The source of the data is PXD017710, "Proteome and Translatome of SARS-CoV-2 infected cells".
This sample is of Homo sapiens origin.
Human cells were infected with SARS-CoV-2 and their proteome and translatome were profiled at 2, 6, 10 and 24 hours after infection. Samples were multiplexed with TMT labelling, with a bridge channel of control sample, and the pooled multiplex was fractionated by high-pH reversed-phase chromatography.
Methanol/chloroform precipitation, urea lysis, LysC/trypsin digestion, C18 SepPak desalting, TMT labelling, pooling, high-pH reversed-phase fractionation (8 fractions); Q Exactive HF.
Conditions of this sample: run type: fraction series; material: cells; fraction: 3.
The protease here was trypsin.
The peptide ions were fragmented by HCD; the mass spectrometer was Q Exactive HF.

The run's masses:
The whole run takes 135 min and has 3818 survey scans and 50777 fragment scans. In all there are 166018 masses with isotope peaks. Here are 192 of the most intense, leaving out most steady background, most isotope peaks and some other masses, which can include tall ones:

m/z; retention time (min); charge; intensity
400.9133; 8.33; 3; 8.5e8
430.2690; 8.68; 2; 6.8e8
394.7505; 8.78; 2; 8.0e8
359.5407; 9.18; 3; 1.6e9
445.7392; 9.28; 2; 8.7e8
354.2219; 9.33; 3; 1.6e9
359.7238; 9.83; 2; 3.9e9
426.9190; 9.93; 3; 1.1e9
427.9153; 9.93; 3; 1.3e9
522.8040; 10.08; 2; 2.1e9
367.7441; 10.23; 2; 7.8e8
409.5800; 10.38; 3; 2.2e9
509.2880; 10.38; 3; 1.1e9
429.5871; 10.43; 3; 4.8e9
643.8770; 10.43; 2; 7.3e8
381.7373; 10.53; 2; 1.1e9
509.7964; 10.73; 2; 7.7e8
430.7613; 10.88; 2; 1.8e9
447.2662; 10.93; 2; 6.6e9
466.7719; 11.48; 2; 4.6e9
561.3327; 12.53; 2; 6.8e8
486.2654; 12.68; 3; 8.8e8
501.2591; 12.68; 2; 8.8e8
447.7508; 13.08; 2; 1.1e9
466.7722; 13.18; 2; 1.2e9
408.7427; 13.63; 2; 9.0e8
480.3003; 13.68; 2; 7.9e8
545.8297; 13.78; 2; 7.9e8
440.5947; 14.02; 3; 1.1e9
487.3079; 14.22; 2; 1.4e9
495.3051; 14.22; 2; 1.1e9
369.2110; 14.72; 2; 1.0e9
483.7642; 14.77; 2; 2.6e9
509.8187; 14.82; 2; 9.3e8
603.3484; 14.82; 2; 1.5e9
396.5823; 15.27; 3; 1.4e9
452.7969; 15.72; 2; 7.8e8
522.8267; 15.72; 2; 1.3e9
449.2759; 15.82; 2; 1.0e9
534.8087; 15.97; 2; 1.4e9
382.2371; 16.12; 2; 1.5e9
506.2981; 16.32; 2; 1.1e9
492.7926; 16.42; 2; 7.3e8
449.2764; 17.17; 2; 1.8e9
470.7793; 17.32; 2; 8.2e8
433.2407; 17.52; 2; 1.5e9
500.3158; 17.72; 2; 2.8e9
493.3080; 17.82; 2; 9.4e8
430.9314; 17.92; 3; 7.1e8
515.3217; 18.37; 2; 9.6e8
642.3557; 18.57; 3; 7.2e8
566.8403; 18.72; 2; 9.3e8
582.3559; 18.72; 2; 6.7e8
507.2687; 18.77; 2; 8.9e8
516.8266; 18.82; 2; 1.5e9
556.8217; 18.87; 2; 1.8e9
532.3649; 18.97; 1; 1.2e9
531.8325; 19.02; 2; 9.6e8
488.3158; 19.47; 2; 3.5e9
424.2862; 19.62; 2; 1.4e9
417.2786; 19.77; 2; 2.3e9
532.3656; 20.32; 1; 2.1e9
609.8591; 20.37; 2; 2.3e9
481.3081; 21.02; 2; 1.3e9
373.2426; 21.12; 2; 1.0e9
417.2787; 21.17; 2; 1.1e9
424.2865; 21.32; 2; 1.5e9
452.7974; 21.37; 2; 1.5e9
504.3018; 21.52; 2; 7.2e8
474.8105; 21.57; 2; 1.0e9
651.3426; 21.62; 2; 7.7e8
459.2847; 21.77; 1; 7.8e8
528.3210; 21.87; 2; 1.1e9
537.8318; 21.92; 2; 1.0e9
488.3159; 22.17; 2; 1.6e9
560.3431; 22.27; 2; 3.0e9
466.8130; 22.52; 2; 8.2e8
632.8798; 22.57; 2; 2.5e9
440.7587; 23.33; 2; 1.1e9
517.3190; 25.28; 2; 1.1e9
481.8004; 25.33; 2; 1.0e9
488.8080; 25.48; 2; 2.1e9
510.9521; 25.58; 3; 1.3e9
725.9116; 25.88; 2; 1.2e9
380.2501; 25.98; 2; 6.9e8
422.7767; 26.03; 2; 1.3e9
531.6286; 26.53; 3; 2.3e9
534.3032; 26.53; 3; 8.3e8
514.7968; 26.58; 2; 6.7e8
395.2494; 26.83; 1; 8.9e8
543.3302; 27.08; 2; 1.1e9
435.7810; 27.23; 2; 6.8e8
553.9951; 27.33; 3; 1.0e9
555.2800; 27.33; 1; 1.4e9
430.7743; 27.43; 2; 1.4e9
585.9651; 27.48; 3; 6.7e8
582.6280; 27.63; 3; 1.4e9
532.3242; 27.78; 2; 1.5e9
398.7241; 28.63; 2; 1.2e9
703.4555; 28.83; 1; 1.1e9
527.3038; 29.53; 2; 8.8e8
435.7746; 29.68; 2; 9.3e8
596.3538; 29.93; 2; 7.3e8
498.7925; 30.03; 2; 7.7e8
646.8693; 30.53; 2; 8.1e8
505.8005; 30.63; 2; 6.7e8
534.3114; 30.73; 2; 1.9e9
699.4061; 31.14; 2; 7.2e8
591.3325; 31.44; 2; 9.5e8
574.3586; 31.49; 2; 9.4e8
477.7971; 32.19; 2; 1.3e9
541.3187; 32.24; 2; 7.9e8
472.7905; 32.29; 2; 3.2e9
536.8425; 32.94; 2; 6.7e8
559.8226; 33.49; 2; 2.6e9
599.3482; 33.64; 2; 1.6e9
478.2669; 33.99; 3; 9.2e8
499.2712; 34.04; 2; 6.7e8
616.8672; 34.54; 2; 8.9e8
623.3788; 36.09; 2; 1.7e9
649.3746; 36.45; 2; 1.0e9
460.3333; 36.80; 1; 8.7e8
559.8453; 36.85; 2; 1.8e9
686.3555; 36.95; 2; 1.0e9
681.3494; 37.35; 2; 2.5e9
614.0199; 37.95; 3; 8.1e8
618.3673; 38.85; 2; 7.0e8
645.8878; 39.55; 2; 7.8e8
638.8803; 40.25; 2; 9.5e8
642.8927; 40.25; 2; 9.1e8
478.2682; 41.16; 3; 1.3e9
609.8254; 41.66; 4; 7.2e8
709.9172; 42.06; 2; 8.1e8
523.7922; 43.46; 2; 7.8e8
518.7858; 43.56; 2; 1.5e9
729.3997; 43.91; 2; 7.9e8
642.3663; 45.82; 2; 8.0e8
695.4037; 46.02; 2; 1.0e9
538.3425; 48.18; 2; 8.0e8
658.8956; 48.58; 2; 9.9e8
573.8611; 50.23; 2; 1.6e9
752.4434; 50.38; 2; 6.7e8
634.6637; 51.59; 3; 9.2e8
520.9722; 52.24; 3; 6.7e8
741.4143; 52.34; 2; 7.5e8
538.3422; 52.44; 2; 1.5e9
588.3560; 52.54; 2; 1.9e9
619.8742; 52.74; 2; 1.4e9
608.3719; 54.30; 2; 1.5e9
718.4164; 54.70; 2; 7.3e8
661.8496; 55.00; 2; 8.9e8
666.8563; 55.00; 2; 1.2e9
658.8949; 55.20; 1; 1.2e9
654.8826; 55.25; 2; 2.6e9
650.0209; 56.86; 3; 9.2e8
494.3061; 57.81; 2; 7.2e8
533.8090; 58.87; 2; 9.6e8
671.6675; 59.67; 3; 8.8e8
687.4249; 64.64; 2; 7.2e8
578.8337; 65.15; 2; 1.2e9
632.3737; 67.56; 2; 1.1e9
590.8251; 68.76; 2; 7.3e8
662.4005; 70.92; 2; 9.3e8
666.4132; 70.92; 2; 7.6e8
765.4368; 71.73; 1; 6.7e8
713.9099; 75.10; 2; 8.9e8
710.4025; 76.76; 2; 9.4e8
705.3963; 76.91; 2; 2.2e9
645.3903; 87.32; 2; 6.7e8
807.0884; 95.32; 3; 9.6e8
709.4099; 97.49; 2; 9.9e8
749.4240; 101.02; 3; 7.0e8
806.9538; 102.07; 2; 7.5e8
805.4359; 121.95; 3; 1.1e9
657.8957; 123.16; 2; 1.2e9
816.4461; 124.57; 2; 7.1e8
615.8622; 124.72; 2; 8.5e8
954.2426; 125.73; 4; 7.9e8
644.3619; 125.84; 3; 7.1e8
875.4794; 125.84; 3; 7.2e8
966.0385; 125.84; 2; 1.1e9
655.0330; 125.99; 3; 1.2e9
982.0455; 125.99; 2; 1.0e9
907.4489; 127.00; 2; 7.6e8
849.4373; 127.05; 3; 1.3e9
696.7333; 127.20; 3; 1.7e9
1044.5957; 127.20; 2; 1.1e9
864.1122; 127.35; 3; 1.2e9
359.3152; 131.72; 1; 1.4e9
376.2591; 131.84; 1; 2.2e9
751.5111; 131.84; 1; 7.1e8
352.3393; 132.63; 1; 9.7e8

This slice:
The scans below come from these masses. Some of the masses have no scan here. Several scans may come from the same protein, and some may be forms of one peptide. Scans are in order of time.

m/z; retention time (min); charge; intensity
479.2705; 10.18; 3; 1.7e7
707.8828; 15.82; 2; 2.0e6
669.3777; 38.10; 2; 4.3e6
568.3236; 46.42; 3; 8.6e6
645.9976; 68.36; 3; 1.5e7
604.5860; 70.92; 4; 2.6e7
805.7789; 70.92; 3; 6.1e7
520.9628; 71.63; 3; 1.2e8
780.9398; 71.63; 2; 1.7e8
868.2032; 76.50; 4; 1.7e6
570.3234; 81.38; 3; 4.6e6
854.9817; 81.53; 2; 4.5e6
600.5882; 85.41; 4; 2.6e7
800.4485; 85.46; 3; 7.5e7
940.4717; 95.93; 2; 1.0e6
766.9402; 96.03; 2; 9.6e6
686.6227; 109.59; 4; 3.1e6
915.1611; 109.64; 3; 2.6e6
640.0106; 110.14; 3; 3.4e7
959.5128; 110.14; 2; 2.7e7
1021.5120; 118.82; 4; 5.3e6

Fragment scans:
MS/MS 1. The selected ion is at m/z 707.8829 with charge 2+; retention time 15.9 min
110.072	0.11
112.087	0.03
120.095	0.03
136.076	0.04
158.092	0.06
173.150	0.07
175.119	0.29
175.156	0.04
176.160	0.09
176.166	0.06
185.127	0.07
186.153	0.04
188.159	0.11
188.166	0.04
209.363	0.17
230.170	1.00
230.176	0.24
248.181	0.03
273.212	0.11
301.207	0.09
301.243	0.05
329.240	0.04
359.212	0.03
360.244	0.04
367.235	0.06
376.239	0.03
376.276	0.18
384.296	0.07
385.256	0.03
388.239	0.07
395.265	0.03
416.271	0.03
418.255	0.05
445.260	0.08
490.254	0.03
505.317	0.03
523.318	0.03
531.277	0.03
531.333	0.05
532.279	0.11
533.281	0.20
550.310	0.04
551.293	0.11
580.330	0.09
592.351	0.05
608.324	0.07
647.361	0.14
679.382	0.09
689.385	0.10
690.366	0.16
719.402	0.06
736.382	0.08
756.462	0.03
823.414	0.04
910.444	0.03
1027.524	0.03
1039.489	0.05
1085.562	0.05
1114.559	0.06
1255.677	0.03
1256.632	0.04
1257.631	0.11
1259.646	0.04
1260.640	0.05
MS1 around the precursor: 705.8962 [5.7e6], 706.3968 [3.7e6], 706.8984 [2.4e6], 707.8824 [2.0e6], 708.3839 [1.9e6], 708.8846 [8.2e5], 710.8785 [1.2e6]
Fragment assignments: 136.076 [imm. Y]; 230.170 [intact tag]; 273.212 [a1]; 301.207 [b1]; 360.244 [a2]; 376.276 [y1]; 388.239 [b2]; 445.260 [b3]; 505.317 [y2]; 580.330 [a4]; 592.351 [y3]; 608.324 [b4]; 679.382 [y4]; 736.382 [b5]; 823.414 [b6]; 910.444 [b7]; 1027.524 [y7]; 1039.489 [b8]; 1114.559 [y8]
Call: [TMT6plex]-ASGYQSSQ[Deamidated]K[TMT6plex] (very strong)
Protein: Hepatoma-derived growth factor (HDGF, P51858)

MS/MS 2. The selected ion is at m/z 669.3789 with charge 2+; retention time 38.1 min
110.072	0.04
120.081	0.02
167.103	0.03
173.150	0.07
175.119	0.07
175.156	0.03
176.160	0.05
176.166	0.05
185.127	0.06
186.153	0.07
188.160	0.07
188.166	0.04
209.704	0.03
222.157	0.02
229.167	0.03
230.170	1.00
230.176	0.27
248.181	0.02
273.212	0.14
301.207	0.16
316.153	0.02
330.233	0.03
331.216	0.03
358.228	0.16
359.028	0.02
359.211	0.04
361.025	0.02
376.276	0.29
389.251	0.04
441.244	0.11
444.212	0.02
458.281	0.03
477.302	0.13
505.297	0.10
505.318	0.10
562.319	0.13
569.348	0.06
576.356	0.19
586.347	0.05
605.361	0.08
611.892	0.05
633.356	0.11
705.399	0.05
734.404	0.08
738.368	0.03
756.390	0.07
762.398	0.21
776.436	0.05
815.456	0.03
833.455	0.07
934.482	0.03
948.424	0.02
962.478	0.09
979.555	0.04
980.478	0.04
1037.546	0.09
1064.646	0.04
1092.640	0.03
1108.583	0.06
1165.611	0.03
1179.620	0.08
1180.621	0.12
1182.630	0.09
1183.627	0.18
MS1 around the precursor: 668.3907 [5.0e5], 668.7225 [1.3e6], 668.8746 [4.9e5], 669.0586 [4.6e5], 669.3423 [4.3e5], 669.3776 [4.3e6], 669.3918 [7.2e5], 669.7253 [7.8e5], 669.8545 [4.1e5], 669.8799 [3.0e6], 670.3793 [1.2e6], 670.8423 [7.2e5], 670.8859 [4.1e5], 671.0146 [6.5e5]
Fragment assignments: 120.081 [imm. F]; 230.170 [intact tag]; 273.212 [a1]; 301.207 [b1]; 330.233 [a2]; 358.228 [b2]; 376.276 [y1]; 477.302 [a3]; 505.297 [b3]; 505.318 [y2]; 562.319 [b4]; 576.356 [y3]; 605.361 [a5]; 633.356 [b5]; 705.399 [y4]; 734.404 [a6]; 762.398 [b6]; 776.436 [y5]; 833.455 [y6]; 934.482 [a8]; 962.478 [b8]; 1037.546 [y8]
Call: [TMT6plex]-AGFGAEAEK[TMT6plex] (very strong)
Protein: Serine/threonine-protein kinase TAO2 (TAOK2, Q9UL54)

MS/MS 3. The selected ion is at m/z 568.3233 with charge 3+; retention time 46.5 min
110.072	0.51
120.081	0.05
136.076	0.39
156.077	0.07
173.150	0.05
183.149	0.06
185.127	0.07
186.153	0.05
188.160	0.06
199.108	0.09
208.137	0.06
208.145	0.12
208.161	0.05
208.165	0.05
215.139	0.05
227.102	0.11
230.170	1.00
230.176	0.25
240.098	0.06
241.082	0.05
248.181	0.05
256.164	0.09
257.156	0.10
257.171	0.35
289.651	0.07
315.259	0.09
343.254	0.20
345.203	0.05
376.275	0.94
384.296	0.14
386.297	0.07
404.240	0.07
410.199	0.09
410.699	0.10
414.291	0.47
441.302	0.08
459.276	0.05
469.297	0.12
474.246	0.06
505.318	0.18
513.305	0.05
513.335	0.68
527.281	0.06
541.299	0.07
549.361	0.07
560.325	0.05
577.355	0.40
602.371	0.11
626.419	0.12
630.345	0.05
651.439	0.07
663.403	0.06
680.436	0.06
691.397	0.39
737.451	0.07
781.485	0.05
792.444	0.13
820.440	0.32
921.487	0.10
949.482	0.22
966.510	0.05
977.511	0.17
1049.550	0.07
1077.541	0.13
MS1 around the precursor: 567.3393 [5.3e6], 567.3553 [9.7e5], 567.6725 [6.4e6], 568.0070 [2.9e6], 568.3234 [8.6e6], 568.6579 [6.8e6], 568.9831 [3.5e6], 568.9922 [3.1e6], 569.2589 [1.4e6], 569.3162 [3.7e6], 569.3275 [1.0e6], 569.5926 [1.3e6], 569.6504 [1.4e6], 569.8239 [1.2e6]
Fragment assignments: 110.072 [imm. H]; 136.076 [imm. Y]; 230.170 [intact tag]; 257.171 [y2++]; 315.259 [a1]; 343.254 [b1]; 376.275 [y1]; 386.297 [a2]; 414.291 [b2]; 513.335 [y2]; 549.361 [a3]; 577.355 [b3]; 626.419 [y3]; 663.403 [a4]; 691.397 [b4]; 737.451 [y4-NH3]; 792.444 [a5]; 820.440 [b5]; 921.487 [a6]; 949.482 [b6]; 1049.550 [a7]; 1077.541 [b7]
Call: [TMT6plex]-LAYNEEQIHK[TMT6plex] (very strong)
Protein: Serine/threonine-protein kinase TBK1 (TBK1, Q9UHD2)

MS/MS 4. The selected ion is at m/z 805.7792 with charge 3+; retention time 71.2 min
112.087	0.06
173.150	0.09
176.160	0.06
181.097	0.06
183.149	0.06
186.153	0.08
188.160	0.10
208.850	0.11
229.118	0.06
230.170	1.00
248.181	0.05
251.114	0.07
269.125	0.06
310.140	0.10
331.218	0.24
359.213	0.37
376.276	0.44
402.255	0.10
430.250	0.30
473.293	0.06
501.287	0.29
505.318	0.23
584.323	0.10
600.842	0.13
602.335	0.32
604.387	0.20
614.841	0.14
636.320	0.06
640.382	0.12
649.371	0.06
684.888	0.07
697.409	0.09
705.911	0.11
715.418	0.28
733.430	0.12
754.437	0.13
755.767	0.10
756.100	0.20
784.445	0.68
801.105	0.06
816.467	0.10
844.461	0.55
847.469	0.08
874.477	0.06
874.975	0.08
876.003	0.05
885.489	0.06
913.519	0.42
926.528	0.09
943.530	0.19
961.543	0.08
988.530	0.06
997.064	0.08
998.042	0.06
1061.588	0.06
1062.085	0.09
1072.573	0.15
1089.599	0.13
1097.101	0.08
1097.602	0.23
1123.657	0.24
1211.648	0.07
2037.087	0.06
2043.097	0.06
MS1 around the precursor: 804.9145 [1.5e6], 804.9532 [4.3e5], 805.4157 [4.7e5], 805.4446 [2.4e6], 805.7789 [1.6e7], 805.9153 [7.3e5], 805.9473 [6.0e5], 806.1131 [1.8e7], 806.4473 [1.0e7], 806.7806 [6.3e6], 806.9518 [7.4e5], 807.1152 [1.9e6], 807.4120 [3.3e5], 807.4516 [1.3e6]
Fragment assignments: 112.087 [imm. R-NH3]; 229.118 [EV internal]; 230.170 [intact tag]; 331.218 [a1]; 359.213 [b1]; 376.276 [y1]; 402.255 [a2]; 430.250 [b2]; 473.293 [a3]; 501.287 [b3]; 505.318 [y2]; 584.323 [b4-H2O]; 602.335 [b4]; 604.387 [y3]; 614.841 [b9++]; 697.409 [b5-H2O]; 715.418 [b5]; 733.430 [y4]; 784.445 [prec-CH4SO+++]; 816.467 [a6]; 844.461 [b6]; 913.519 [y6-CH4SO]; 943.530 [b7]; 1072.573 [b8]; 1123.657 [y8-CH4SO]; 1211.648 [b9-NH3]
Call: [TMT6plex]-EAATLEVERPLPM[Oxidation]EVEK[TMT6plex] (very strong)
Protein: Hepatoma-derived growth factor (HDGF, P51858)

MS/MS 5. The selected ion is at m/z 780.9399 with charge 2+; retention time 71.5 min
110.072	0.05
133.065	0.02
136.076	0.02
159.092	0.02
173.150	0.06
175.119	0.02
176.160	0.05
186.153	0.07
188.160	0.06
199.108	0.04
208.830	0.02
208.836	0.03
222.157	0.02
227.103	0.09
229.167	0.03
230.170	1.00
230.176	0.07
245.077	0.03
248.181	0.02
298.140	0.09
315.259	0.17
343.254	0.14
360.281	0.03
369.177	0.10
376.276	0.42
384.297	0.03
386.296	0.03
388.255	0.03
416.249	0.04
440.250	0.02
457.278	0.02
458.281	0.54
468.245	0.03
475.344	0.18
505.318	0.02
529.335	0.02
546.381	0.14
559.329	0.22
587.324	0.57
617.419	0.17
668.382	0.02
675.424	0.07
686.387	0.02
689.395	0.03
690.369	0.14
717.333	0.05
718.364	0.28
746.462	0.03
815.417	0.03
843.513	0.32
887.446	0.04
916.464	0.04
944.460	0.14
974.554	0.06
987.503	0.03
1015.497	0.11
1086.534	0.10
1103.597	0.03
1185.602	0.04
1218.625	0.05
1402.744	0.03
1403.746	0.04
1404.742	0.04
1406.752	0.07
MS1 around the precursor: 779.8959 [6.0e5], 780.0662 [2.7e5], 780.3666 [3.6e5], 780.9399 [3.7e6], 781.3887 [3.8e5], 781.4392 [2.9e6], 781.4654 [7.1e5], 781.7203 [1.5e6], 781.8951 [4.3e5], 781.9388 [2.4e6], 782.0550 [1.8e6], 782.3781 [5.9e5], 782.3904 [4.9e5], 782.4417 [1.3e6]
Fragment assignments: 199.108 [PE-CO internal]; 227.103 [PE internal]; 230.170 [intact tag]; 245.077 [DE internal]; 298.140 [PEA internal]; 315.259 [a1]; 343.254 [b1]; 369.177 [PEAA internal]; 376.276 [y1]; 458.281 [b2]; 468.245 [PEAAV internal]; 475.344 [y2]; 546.381 [y3]; 559.329 [a3]; 587.324 [b3]; 617.419 [y4]; 690.369 [a4]; 718.364 [b4]; 746.462 [y5]; 815.417 [b5]; 843.513 [y6]; 916.464 [a6]; 944.460 [b6]; 974.554 [y7]; 987.503 [a7]; 1015.497 [b7]; 1086.534 [b8]; 1103.597 [y8]; 1185.602 [b9]; 1218.625 [y9]
Call: [TMT6plex]-IDEMPEAAVK[TMT6plex] (very strong)
Protein: Hepatoma-derived growth factor (HDGF, P51858)

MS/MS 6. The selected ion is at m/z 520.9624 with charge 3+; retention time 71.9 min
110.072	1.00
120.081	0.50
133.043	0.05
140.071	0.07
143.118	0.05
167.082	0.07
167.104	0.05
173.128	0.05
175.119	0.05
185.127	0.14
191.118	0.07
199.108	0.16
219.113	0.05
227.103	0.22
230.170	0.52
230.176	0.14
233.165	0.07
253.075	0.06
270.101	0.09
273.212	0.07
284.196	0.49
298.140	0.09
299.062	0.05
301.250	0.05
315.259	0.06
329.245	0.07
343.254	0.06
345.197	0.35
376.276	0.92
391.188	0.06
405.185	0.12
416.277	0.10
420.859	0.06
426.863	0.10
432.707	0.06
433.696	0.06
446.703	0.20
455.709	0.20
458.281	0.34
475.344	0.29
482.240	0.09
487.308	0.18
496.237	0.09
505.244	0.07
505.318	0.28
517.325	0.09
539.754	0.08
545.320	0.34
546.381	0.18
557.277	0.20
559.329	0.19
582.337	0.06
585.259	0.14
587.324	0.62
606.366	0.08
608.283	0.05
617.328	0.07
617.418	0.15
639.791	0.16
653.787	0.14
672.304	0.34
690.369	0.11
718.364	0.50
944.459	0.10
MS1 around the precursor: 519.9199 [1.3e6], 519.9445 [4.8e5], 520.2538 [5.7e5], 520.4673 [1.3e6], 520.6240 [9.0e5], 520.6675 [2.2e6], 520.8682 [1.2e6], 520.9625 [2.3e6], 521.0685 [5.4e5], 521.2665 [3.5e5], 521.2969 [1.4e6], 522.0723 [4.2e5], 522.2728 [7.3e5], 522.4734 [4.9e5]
Same neutral mass as scan 5, at another charge and at about the same time. Recurring here: that scan's b2, b3, b4, b6, y1, y2, y3 and y4.
Fragment assignments: 230.170 [intact tag]; 298.140 [PEA internal]; 315.259 [a1]; 343.254 [b1]; 376.276 [y1]; 458.281 [b2]; 475.344 [y2]; 546.381 [y3]; 559.329 [a3]; 587.324 [b3]; 617.418 [y4]; 690.369 [a4]; 718.364 [b4]; 944.459 [b6]
Call: [TMT6plex]-IDEMPEAAVK[TMT6plex] (very strong)
Protein: Hepatoma-derived growth factor (HDGF, P51858)

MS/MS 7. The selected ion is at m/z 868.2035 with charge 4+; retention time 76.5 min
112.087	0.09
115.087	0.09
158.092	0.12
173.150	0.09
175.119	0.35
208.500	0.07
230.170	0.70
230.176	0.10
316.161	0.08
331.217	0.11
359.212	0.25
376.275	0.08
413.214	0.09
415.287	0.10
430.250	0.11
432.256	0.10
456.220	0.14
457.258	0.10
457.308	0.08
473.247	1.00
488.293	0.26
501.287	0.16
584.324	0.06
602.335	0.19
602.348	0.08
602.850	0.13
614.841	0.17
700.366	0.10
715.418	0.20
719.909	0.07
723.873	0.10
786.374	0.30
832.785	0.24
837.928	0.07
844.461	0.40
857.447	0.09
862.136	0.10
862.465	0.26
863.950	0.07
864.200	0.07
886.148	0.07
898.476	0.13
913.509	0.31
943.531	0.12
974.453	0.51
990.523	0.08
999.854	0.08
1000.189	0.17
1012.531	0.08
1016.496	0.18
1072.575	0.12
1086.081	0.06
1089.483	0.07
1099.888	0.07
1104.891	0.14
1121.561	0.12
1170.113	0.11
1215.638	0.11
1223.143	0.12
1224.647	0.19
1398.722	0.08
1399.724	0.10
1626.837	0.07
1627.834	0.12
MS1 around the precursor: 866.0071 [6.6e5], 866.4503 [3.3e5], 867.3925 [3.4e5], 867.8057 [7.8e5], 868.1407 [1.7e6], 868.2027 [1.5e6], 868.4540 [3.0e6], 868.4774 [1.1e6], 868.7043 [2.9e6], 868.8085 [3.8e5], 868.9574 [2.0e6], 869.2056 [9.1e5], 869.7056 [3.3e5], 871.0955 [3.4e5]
Relative to scan 4, this peptide measures about 1054.47 Da heavier. Shared peaks include scan 4's b2, b3, b4, b5, b6, b7, b8 and b9++.
Fragment assignments: 112.087 [imm. R-NH3]; 158.092 [y1-NH3]; 175.119 [y1]; 230.170 [intact tag]; 331.217 [a1]; 359.212 [b1]; 430.250 [b2]; 456.220 [y5-NH3]; 473.247 [y5]; 501.287 [b3]; 584.324 [b4-H2O]; 602.335 [b4]; 614.841 [b9++]; 715.418 [b5]; 719.909 [b11++]; 723.873 [y12++]; 786.374 [y8]; 832.785 [b18+++]; 837.928 [y14++]; 844.461 [b6]; 863.950 [prec-NH3++++]; 864.200 [prec-NH3++++ isotope]; 898.476 [b14++]; 943.531 [b7]; 974.453 [y10]; 999.854 [b23+++]; 1000.189 [b23+++ isotope]; 1012.531 [b16++]; 1016.496 [y17++]; 1072.575 [b8]; 1089.483 [y11]; 1121.561 [y19++]
Call: [TMT6plex]-EAATLEVERPLPMEVEK[TMT6plex]N[Deamidated]STPSEPGSGR (very strong)
Protein: Hepatoma-derived growth factor (HDGF, P51858)

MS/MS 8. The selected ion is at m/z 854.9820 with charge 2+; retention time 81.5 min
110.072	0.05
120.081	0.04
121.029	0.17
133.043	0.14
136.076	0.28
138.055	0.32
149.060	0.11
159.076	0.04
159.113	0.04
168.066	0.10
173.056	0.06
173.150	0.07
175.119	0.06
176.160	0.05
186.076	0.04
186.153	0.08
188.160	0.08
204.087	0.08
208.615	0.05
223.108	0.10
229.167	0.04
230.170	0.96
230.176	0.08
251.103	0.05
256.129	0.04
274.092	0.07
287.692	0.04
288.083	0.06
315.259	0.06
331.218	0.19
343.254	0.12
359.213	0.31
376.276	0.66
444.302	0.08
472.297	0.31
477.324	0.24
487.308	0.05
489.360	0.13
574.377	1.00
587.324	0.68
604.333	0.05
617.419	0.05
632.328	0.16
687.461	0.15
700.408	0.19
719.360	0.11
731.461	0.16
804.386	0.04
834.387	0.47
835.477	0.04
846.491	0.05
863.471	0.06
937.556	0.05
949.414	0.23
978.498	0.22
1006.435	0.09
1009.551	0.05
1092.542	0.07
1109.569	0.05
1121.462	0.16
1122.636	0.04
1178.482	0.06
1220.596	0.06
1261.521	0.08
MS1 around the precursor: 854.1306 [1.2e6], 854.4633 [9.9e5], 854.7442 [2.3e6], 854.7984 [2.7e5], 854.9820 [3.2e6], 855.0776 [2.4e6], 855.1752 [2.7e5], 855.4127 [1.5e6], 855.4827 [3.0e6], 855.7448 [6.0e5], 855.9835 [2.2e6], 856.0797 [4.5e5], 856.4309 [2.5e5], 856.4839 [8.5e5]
Fragment assignments: 136.076 [imm. Y]; 230.170 [intact tag]; 331.218 [a1]; 359.213 [b1]; 376.276 [y1]; 444.302 [a2]; 472.297 [b2]; 489.360 [y2]; 587.324 [b3]; 617.419 [y3]; 700.408 [b4]; 731.461 [y4]; 835.477 [a5]; 846.491 [y5]; 863.471 [b5]; 978.498 [b6]; 1009.551 [y6]; 1092.542 [b7]; 1122.636 [y7]; 1220.596 [b8]
Call: [TMT6plex]-ELDLYDNQIK[TMT6plex] (very strong)
Protein: Protein phosphatase 1 regulatory subunit 7 (PPP1R7, Q15435)

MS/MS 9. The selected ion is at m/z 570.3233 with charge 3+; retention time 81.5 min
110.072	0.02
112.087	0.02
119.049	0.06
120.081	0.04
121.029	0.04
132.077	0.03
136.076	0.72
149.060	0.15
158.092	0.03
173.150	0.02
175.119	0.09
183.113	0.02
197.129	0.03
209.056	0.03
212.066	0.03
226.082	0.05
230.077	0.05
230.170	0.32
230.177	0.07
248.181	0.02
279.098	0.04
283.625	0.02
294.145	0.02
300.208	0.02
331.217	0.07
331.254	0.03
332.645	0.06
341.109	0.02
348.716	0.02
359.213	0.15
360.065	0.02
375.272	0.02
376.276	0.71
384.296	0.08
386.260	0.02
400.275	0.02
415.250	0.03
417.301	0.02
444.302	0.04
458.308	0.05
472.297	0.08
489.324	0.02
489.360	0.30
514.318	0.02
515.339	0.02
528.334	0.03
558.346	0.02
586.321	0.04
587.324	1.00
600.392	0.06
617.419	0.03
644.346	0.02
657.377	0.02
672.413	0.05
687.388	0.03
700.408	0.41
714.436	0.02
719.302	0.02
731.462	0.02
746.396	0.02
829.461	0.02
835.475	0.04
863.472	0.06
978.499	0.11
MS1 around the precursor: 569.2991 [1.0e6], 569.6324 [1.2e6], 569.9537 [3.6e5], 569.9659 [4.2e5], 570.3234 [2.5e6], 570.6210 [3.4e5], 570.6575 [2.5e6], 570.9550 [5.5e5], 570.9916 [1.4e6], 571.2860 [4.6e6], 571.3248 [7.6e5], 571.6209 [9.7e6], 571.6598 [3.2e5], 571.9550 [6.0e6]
Same neutral mass as scan 8, in a different charge state and at about the same time. Recurring here: scan 8's b3, b4, b5, b6, y1, y2, y3 and y4.
Fragment assignments: 136.076 [imm. Y]; 230.077 [DN internal]; 230.170 [intact tag]; 279.098 [YD internal]; 331.217 [a1]; 359.213 [b1]; 376.276 [y1]; 444.302 [a2]; 472.297 [b2]; 489.360 [y2]; 587.324 [b3]; 600.392 [y3-NH3]; 617.419 [y3]; 672.413 [a4]; 700.408 [b4]; 714.436 [y4-NH3]; 731.462 [y4]; 829.461 [y5-NH3]; 835.475 [a5]; 863.472 [b5]; 978.499 [b6]
Call: [TMT6plex]-ELDLYDNQIK[TMT6plex] (very strong)
Protein: Protein phosphatase 1 regulatory subunit 7 (PPP1R7, Q15435)

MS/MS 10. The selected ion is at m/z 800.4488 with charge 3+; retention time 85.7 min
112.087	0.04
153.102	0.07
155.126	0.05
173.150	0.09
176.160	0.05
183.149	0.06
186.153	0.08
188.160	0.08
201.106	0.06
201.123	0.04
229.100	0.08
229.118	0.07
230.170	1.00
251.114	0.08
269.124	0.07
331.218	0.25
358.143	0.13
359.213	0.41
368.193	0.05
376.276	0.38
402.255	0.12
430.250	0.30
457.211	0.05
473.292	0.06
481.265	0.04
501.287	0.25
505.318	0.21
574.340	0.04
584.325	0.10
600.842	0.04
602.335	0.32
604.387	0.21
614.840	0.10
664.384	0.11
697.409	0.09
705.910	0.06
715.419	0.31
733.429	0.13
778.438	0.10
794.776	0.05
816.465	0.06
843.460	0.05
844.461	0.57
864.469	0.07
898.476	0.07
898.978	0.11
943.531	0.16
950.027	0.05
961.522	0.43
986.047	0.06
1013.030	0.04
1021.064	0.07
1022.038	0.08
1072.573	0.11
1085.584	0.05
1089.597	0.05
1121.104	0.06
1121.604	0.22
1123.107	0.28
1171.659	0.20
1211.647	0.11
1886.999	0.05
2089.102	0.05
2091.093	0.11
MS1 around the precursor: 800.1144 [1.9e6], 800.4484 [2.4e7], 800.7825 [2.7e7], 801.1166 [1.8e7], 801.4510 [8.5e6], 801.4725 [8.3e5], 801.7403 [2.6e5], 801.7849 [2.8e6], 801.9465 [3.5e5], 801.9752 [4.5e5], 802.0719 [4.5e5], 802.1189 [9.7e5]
Against scan 4, this peptide measures about 15.99 Da lighter. Recurring here: that scan's b6, b7, b8, b9++, y1, y2, y3 and y4.
Fragment assignments: 112.087 [imm. R-NH3]; 201.106 [PM-CO internal]; 201.123 [EV-CO internal]; 229.100 [PM internal]; 229.118 [EV internal]; 230.170 [intact tag]; 331.218 [a1]; 358.143 [PME internal]; 359.213 [b1]; 376.276 [y1]; 402.255 [a2]; 430.250 [b2]; 457.211 [PMEV internal]; 473.292 [a3]; 481.265 [y6++]; 501.287 [b3]; 505.318 [y2]; 574.340 [a4]; 584.325 [b4-H2O]; 602.335 [b4]; 604.387 [y3]; 614.840 [b9++]; 664.384 [y9++]; 697.409 [b5-H2O]; 715.419 [b5]; 733.429 [y4]; 778.438 [y11++]; 794.776 [prec-NH3+++]; 816.465 [a6]; 844.461 [b6]; 864.469 [y5]; 898.476 [b14++]; 898.978 [b14++ isotope]; 943.531 [b7]; 950.027 [y14++]; 961.522 [y6]; 1021.064 [y16++]; 1072.573 [b8]; 1171.659 [y8]; 1211.647 [b9-NH3]
Call: [TMT6plex]-EAATLEVERPLPMEVEK[TMT6plex] (very strong)
Protein: Hepatoma-derived growth factor (HDGF, P51858)

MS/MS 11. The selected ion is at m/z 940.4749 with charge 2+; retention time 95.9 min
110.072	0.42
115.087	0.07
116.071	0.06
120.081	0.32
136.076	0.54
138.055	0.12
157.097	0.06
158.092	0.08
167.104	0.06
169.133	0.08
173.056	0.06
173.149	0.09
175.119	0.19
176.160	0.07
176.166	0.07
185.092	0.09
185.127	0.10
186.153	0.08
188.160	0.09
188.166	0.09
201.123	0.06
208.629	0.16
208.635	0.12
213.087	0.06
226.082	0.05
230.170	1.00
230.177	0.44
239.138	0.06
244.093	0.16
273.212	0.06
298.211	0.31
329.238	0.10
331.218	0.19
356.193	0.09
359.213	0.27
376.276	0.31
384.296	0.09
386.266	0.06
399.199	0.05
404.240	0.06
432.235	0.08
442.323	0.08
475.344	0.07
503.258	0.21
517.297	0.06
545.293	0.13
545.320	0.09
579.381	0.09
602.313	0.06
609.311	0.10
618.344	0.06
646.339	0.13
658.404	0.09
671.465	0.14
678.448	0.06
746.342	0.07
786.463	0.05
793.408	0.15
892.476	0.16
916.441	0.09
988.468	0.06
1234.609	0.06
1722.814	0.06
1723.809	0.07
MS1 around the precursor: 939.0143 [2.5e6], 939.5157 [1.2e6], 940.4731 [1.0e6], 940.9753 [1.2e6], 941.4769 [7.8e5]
Fragment assignments: 120.081 [imm. F]; 158.092 [y1-NH3]; 175.119 [y1]; 230.170 [intact tag]; 331.218 [a1]; 359.213 [b1]; 399.199 [y4-NH3]; 503.258 [y5]; 517.297 [a2]; 545.293 [b2]; 618.344 [a3]; 646.339 [b3]; 746.342 [y7]; 793.408 [b4]; 892.476 [b5]; 988.468 [y9]; 1234.609 [y11]
Call: [TMT6plex]-EWTFVIENESPSGR (very strong)
Protein: EH domain-binding protein 1 (EHBP1, Q8NDI1)

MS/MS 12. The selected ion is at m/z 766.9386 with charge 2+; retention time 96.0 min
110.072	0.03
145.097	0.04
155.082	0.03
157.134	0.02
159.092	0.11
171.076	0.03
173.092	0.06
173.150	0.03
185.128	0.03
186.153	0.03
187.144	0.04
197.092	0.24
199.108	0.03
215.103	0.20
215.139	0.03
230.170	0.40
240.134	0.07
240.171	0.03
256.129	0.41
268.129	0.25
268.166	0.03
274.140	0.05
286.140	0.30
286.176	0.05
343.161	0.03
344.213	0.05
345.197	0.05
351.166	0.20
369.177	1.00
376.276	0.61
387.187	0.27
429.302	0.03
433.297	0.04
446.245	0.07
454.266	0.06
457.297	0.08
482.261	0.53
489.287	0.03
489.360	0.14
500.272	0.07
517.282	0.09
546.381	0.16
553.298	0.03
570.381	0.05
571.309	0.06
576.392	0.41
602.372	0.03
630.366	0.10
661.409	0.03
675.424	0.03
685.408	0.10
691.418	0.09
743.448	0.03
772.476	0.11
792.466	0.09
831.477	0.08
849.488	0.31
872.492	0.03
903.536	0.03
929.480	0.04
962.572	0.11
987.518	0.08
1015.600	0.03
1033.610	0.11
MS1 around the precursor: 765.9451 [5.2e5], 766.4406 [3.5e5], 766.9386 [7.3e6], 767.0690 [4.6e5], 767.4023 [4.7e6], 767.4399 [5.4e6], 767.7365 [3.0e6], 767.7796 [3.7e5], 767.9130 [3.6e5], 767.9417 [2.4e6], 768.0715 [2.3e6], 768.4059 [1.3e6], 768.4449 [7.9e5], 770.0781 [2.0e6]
Fragment assignments: 145.097 [TA-CO internal]; 155.082 [TA-H2O internal]; 157.134 [IA-CO internal]; 173.092 [TA internal]; 185.128 [IA internal]; 187.144 [TI-CO internal]; 197.092 [b2-H2O]; 215.103 [b2]; 215.139 [TI internal]; 230.170 [intact tag]; 256.129 [TAT-H2O internal]; 268.129 [b3-H2O]; 268.166 [ATI-H2O internal]; 274.140 [TAT internal]; 286.140 [b3]; 286.176 [ATI internal]; 369.177 [b4-H2O]; 376.276 [y1]; 387.187 [b4]; 482.261 [b5-H2O]; 489.360 [y2]; 500.272 [b5]; 553.298 [b6-H2O]; 571.309 [b6]; 576.392 [y3]; 691.418 [y4]; 792.466 [y5]; 831.477 [y6-H2O]; 849.488 [y6]; 962.572 [y7]; 1015.600 [y8-H2O]; 1033.610 [y8]
Call: [Acetyl]-ATATIALGTDSIK[TMT6plex] (very strong)
Protein: Isoform 5 of Poly(U)-binding-splicing factor PUF60 (PUF60, Q9UHX1-5)
Probably co-isolated: [TMT6plex]-NLIDEDGNNQWPEGLK[TMT6plex]/3 at m/z 767.40, with 457.297 [b2]; 546.381 [y3]; 570.381 [b3]; 675.424 [y4]; 685.408 [b4]; 772.476 [y5]; 929.480 [b6]

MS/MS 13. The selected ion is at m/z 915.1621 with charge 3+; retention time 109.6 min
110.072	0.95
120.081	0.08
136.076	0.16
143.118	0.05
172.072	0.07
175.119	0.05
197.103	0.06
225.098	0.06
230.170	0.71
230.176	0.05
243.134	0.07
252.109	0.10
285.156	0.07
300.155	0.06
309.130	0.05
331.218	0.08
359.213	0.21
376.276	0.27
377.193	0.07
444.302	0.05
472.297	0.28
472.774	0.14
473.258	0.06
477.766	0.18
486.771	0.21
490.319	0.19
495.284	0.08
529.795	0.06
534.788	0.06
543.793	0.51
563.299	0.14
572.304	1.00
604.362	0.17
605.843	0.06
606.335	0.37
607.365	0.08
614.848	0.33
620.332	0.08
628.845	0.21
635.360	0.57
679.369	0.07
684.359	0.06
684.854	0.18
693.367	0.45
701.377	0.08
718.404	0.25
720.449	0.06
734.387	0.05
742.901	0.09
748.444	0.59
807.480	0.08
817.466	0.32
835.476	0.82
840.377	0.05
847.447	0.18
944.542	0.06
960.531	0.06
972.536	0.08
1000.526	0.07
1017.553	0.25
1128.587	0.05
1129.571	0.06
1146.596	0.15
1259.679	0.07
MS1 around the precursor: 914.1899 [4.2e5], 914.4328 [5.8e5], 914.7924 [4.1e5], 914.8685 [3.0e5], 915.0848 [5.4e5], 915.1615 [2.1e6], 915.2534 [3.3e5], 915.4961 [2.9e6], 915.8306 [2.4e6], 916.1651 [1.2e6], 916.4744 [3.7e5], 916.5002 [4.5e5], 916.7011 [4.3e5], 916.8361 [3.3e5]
Fragment assignments: 110.072 [imm. H]; 136.076 [imm. Y]; 172.072 [NG internal]; 197.103 [SH-CO internal]; 225.098 [SH internal]; 230.170 [intact tag]; 243.134 [IE internal]; 252.109 [HN internal]; 285.156 [NGI internal]; 300.155 [GIE internal]; 309.130 [HNG internal]; 331.218 [a1]; 359.213 [b1]; 376.276 [y1]; 444.302 [a2]; 472.297 [b2]; 477.766 [b6-H2O++]; 486.771 [b6++]; 490.319 [y2]; 534.788 [b7-H2O++]; 543.793 [b7++]; 563.299 [b8-H2O++]; 572.304 [b8++]; 604.362 [y3]; 607.365 [a3]; 620.332 [b9-NH3++]; 628.845 [b9++]; 635.360 [b3]; 684.359 [b10-H2O++]; 684.854 [b10-NH3++]; 693.367 [b10++]; 701.377 [y4-NH3]; 718.404 [y4]; 720.449 [a4]; 734.387 [b11-NH3++]; 742.901 [b11++]; 748.444 [b4]; 807.480 [a5]; 817.466 [b5-H2O]; 835.476 [b5]; 847.447 [y5]; 944.542 [a6]; 960.531 [y6]; 972.536 [b6]; 1000.526 [y7-NH3]; 1017.553 [y7]; 1128.587 [y8-H2O]; 1129.571 [y8-NH3]; 1146.596 [y8]; 1259.679 [y9]
Call: [TMT6plex]-ELYLSHNGIEVIEGLENNNK[TMT6plex] (very strong)
Protein: Protein phosphatase 1 regulatory subunit 7 (PPP1R7, Q15435)

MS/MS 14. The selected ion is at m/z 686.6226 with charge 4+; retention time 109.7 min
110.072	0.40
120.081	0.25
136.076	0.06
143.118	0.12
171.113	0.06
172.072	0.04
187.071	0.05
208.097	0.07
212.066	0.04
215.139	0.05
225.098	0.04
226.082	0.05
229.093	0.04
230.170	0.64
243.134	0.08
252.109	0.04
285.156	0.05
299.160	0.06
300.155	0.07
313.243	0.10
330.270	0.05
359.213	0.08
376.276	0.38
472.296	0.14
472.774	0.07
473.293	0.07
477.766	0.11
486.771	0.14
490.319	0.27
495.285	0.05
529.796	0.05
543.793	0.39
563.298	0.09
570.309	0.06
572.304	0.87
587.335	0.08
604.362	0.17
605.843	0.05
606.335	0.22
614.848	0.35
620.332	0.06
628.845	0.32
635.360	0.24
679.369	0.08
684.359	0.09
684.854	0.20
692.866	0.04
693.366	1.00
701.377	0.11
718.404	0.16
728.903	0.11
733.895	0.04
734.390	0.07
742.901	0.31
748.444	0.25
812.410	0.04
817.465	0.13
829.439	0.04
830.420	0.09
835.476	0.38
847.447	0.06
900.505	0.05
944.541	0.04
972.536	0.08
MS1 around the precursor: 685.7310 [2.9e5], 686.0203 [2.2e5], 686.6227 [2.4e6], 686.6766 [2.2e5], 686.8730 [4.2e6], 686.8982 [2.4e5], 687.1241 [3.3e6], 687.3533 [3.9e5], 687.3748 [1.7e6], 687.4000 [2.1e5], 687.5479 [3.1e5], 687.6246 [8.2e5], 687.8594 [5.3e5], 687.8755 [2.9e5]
Same neutral mass as scan 13, in a different charge state and at about the same time. Recurring here: that scan's b9++, b10++, b11++, y1, y2, y3, y4 and y5.
Fragment assignments: 110.072 [imm. H]; 136.076 [imm. Y]; 143.118 [GI-CO internal]; 171.113 [GI internal]; 172.072 [NG internal]; 187.071 [EG internal]; 215.139 [IE-CO internal]; 225.098 [SH internal]; 229.093 [NN internal]; 230.170 [intact tag]; 243.134 [IE internal]; 252.109 [HN internal]; 285.156 [NGI internal]; 300.155 [GIE internal]; 359.213 [b1]; 376.276 [y1]; 472.296 [b2]; 473.293 [y2-NH3]; 477.766 [b6-H2O++]; 486.771 [b6++]; 490.319 [y2]; 543.793 [b7++]; 563.298 [b8-H2O++]; 572.304 [b8++]; 587.335 [y3-NH3]; 604.362 [y3]; 620.332 [b9-NH3++]; 628.845 [b9++]; 635.360 [b3]; 684.359 [b10-H2O++]; 684.854 [b10-NH3++]; 693.366 [b10++]; 701.377 [y4-NH3]; 718.404 [y4]; 733.895 [b11-H2O++]; 734.390 [b11-NH3++]; 742.901 [b11++]; 748.444 [b4]; 817.465 [b5-H2O]; 830.420 [y5-NH3]; 835.476 [b5]; 847.447 [y5]; 944.541 [a6]; 972.536 [b6]
Call: [TMT6plex]-ELYLSHNGIEVIEGLENNNK[TMT6plex] (very strong)
Protein: Protein phosphatase 1 regulatory subunit 7 (PPP1R7, Q15435)

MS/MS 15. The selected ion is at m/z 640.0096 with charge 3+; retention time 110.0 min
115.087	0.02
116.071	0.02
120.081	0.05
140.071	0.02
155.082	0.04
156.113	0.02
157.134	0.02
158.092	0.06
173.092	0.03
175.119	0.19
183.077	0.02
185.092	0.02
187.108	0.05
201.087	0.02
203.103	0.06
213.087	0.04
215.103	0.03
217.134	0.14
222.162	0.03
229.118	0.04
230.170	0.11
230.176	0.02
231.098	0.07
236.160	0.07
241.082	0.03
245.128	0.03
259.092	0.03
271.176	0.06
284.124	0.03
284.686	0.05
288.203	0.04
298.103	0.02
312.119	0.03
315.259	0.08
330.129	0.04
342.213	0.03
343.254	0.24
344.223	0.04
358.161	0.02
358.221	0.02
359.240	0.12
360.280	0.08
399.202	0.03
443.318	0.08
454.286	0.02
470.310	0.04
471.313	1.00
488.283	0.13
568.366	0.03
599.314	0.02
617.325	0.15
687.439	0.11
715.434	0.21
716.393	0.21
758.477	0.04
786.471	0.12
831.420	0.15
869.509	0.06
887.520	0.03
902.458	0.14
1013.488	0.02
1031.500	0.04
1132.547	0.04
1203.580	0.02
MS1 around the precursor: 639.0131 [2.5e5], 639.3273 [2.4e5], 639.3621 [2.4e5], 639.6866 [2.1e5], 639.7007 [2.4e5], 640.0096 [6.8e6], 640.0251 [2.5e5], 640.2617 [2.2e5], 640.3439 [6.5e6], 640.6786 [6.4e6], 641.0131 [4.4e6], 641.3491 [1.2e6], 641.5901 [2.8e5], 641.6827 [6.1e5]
Fragment assignments: 120.081 [imm. F]; 155.082 [AT-H2O internal]; 158.092 [y1-NH3]; 173.092 [AT internal]; 175.119 [y1]; 183.077 [EA-H2O internal]; 187.108 [DV-CO internal]; 201.087 [EA internal]; 203.103 [TE-CO internal]; 213.087 [TE-H2O internal]; 215.103 [DV internal]; 217.134 [PF-CO internal]; 229.118 [VE internal]; 230.170 [intact tag]; 231.098 [TE internal]; 241.082 [EE-H2O internal]; 245.128 [PF internal]; 259.092 [EE internal]; 271.176 [y2-NH3]; 288.203 [y2]; 312.119 [EEA-H2O internal]; 315.259 [a1]; 330.129 [EEA internal]; 342.213 [y3-NH3]; 343.254 [b1]; 358.161 [VEE internal]; 359.240 [y3]; 443.318 [a2]; 454.286 [b2-NH3]; 471.313 [b2]; 488.283 [y4]; 568.366 [b3]; 599.314 [y5-H2O]; 617.325 [y5]; 687.439 [a4]; 715.434 [b4]; 716.393 [y6]; 758.477 [a5]; 786.471 [b5]; 831.420 [y7]; 869.509 [b6-H2O]; 887.520 [b6]; 902.458 [y8]; 1013.488 [y9-H2O]; 1031.500 [y9]; 1132.547 [y10]; 1203.580 [y11]
Call: [TMT6plex]-LQPFATEADVEEALR (very strong)
Protein: DNA replication licensing factor MCM5 (MCM5, P33992)

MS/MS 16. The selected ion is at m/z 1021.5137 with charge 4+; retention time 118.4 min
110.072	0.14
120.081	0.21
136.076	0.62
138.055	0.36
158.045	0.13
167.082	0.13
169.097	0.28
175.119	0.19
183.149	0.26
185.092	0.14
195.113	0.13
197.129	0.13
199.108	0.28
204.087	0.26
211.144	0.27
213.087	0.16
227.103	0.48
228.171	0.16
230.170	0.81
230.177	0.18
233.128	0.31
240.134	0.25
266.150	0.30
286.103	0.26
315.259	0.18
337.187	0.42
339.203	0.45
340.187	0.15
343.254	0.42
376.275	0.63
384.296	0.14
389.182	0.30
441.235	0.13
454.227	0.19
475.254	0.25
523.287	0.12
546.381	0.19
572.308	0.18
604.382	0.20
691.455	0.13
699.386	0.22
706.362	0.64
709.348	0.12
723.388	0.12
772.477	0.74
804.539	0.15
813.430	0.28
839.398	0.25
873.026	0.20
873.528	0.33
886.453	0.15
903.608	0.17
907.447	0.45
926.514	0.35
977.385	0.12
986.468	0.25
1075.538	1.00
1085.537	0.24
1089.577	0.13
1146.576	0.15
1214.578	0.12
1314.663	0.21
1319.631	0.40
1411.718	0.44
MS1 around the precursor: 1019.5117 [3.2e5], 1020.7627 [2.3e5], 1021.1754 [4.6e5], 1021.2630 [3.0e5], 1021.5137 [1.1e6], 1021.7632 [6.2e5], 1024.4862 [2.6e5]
Fragment assignments: 136.076 [imm. Y]; 175.119 [y1]; 230.170 [intact tag]; 240.134 [PAA internal]; 266.150 [PPA internal]; 315.259 [a1]; 337.187 [PPAA internal]; 339.203 [PLQ internal]; 340.187 [PEI internal]; 343.254 [b1]; 389.182 [PYQ internal]; 441.235 [PEIT internal]; 454.227 [y9++]; 523.287 [PSPLQ internal]; 699.386 [b5]; 706.362 [y15++]; 709.348 [y7]; 813.430 [b6]; 907.447 [y9]; 926.514 [b7]; 1075.538 [y11]; 1089.577 [b8]; 1146.576 [y12]; 1314.663 [y14]; 1319.631 [b10]; 1411.718 [y15]
Call: [TMT6plex]-LPGSDNLYDDPYQPEITPSPLQPPAAPAPTSTTSSAR isolated at M+2 (strong)
Protein: Serine/threonine-protein kinase TAO2 (TAOK2, Q9UL54)

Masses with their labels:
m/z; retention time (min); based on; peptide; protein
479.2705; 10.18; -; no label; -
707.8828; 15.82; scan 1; [TMT6plex]-ASGYQSSQ[Deamidated]K[TMT6plex]; HDGF
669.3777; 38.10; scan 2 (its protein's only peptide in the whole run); [TMT6plex]-AGFGAEAEK[TMT6plex]; TAOK2 (rests on one peptide)
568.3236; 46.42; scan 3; [TMT6plex]-LAYNEEQIHK[TMT6plex]; TBK1
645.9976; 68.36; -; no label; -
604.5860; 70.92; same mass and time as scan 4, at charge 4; [TMT6plex]-EAATLEVERPLPM[Oxidation]EVEK[TMT6plex]; HDGF
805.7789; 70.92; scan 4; [TMT6plex]-EAATLEVERPLPM[Oxidation]EVEK[TMT6plex]; HDGF
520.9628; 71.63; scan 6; [TMT6plex]-IDEMPEAAVK[TMT6plex]; HDGF
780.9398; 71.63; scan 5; [TMT6plex]-IDEMPEAAVK[TMT6plex]; HDGF
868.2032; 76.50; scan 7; [TMT6plex]-EAATLEVERPLPMEVEK[TMT6plex]N[Deamidated]STPSEPGSGR; HDGF
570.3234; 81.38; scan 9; [TMT6plex]-ELDLYDNQIK[TMT6plex]; PPP1R7
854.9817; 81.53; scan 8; [TMT6plex]-ELDLYDNQIK[TMT6plex]; PPP1R7
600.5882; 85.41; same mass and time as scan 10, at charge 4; [TMT6plex]-EAATLEVERPLPMEVEK[TMT6plex]; HDGF
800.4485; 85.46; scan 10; [TMT6plex]-EAATLEVERPLPMEVEK[TMT6plex]; HDGF
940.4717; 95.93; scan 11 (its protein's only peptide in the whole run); [TMT6plex]-EWTFVIENESPSGR; EHBP1 (rests on one peptide)
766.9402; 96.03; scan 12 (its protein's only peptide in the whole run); [Acetyl]-ATATIALGTDSIK[TMT6plex]; PUF60 (rests on one peptide)
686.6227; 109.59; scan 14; [TMT6plex]-ELYLSHNGIEVIEGLENNNK[TMT6plex]; PPP1R7
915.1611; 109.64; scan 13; [TMT6plex]-ELYLSHNGIEVIEGLENNNK[TMT6plex]; PPP1R7
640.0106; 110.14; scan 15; [TMT6plex]-LQPFATEADVEEALR; MCM5
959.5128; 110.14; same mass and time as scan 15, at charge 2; [TMT6plex]-LQPFATEADVEEALR; MCM5
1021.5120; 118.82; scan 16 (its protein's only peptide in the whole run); [TMT6plex]-LPGSDNLYDDPYQPEITPSPLQPPAAPAPTSTTSSAR isolated at M+2; TAOK2 (rests on one peptide)

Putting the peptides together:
- Scans 1, 4, 5, 6, 7 and 10: 4 peptides of Hepatoma-derived growth factor (HDGF, P51858). These scans cover residues 30-39, 97-105 and 181-208 of its 240 residues.
- Scans 2 and 16: 2 peptides of Serine/threonine-protein kinase TAO2 (TAOK2, Q9UL54). These scans cover residues 419-455 and 533-541 of its 1235 residues.
- Scans 8, 9, 13 and 14: 2 peptides of Protein phosphatase 1 regulatory subunit 7 (PPP1R7, Q15435). These scans cover residues 124-133 and 256-275 of its 360 residues.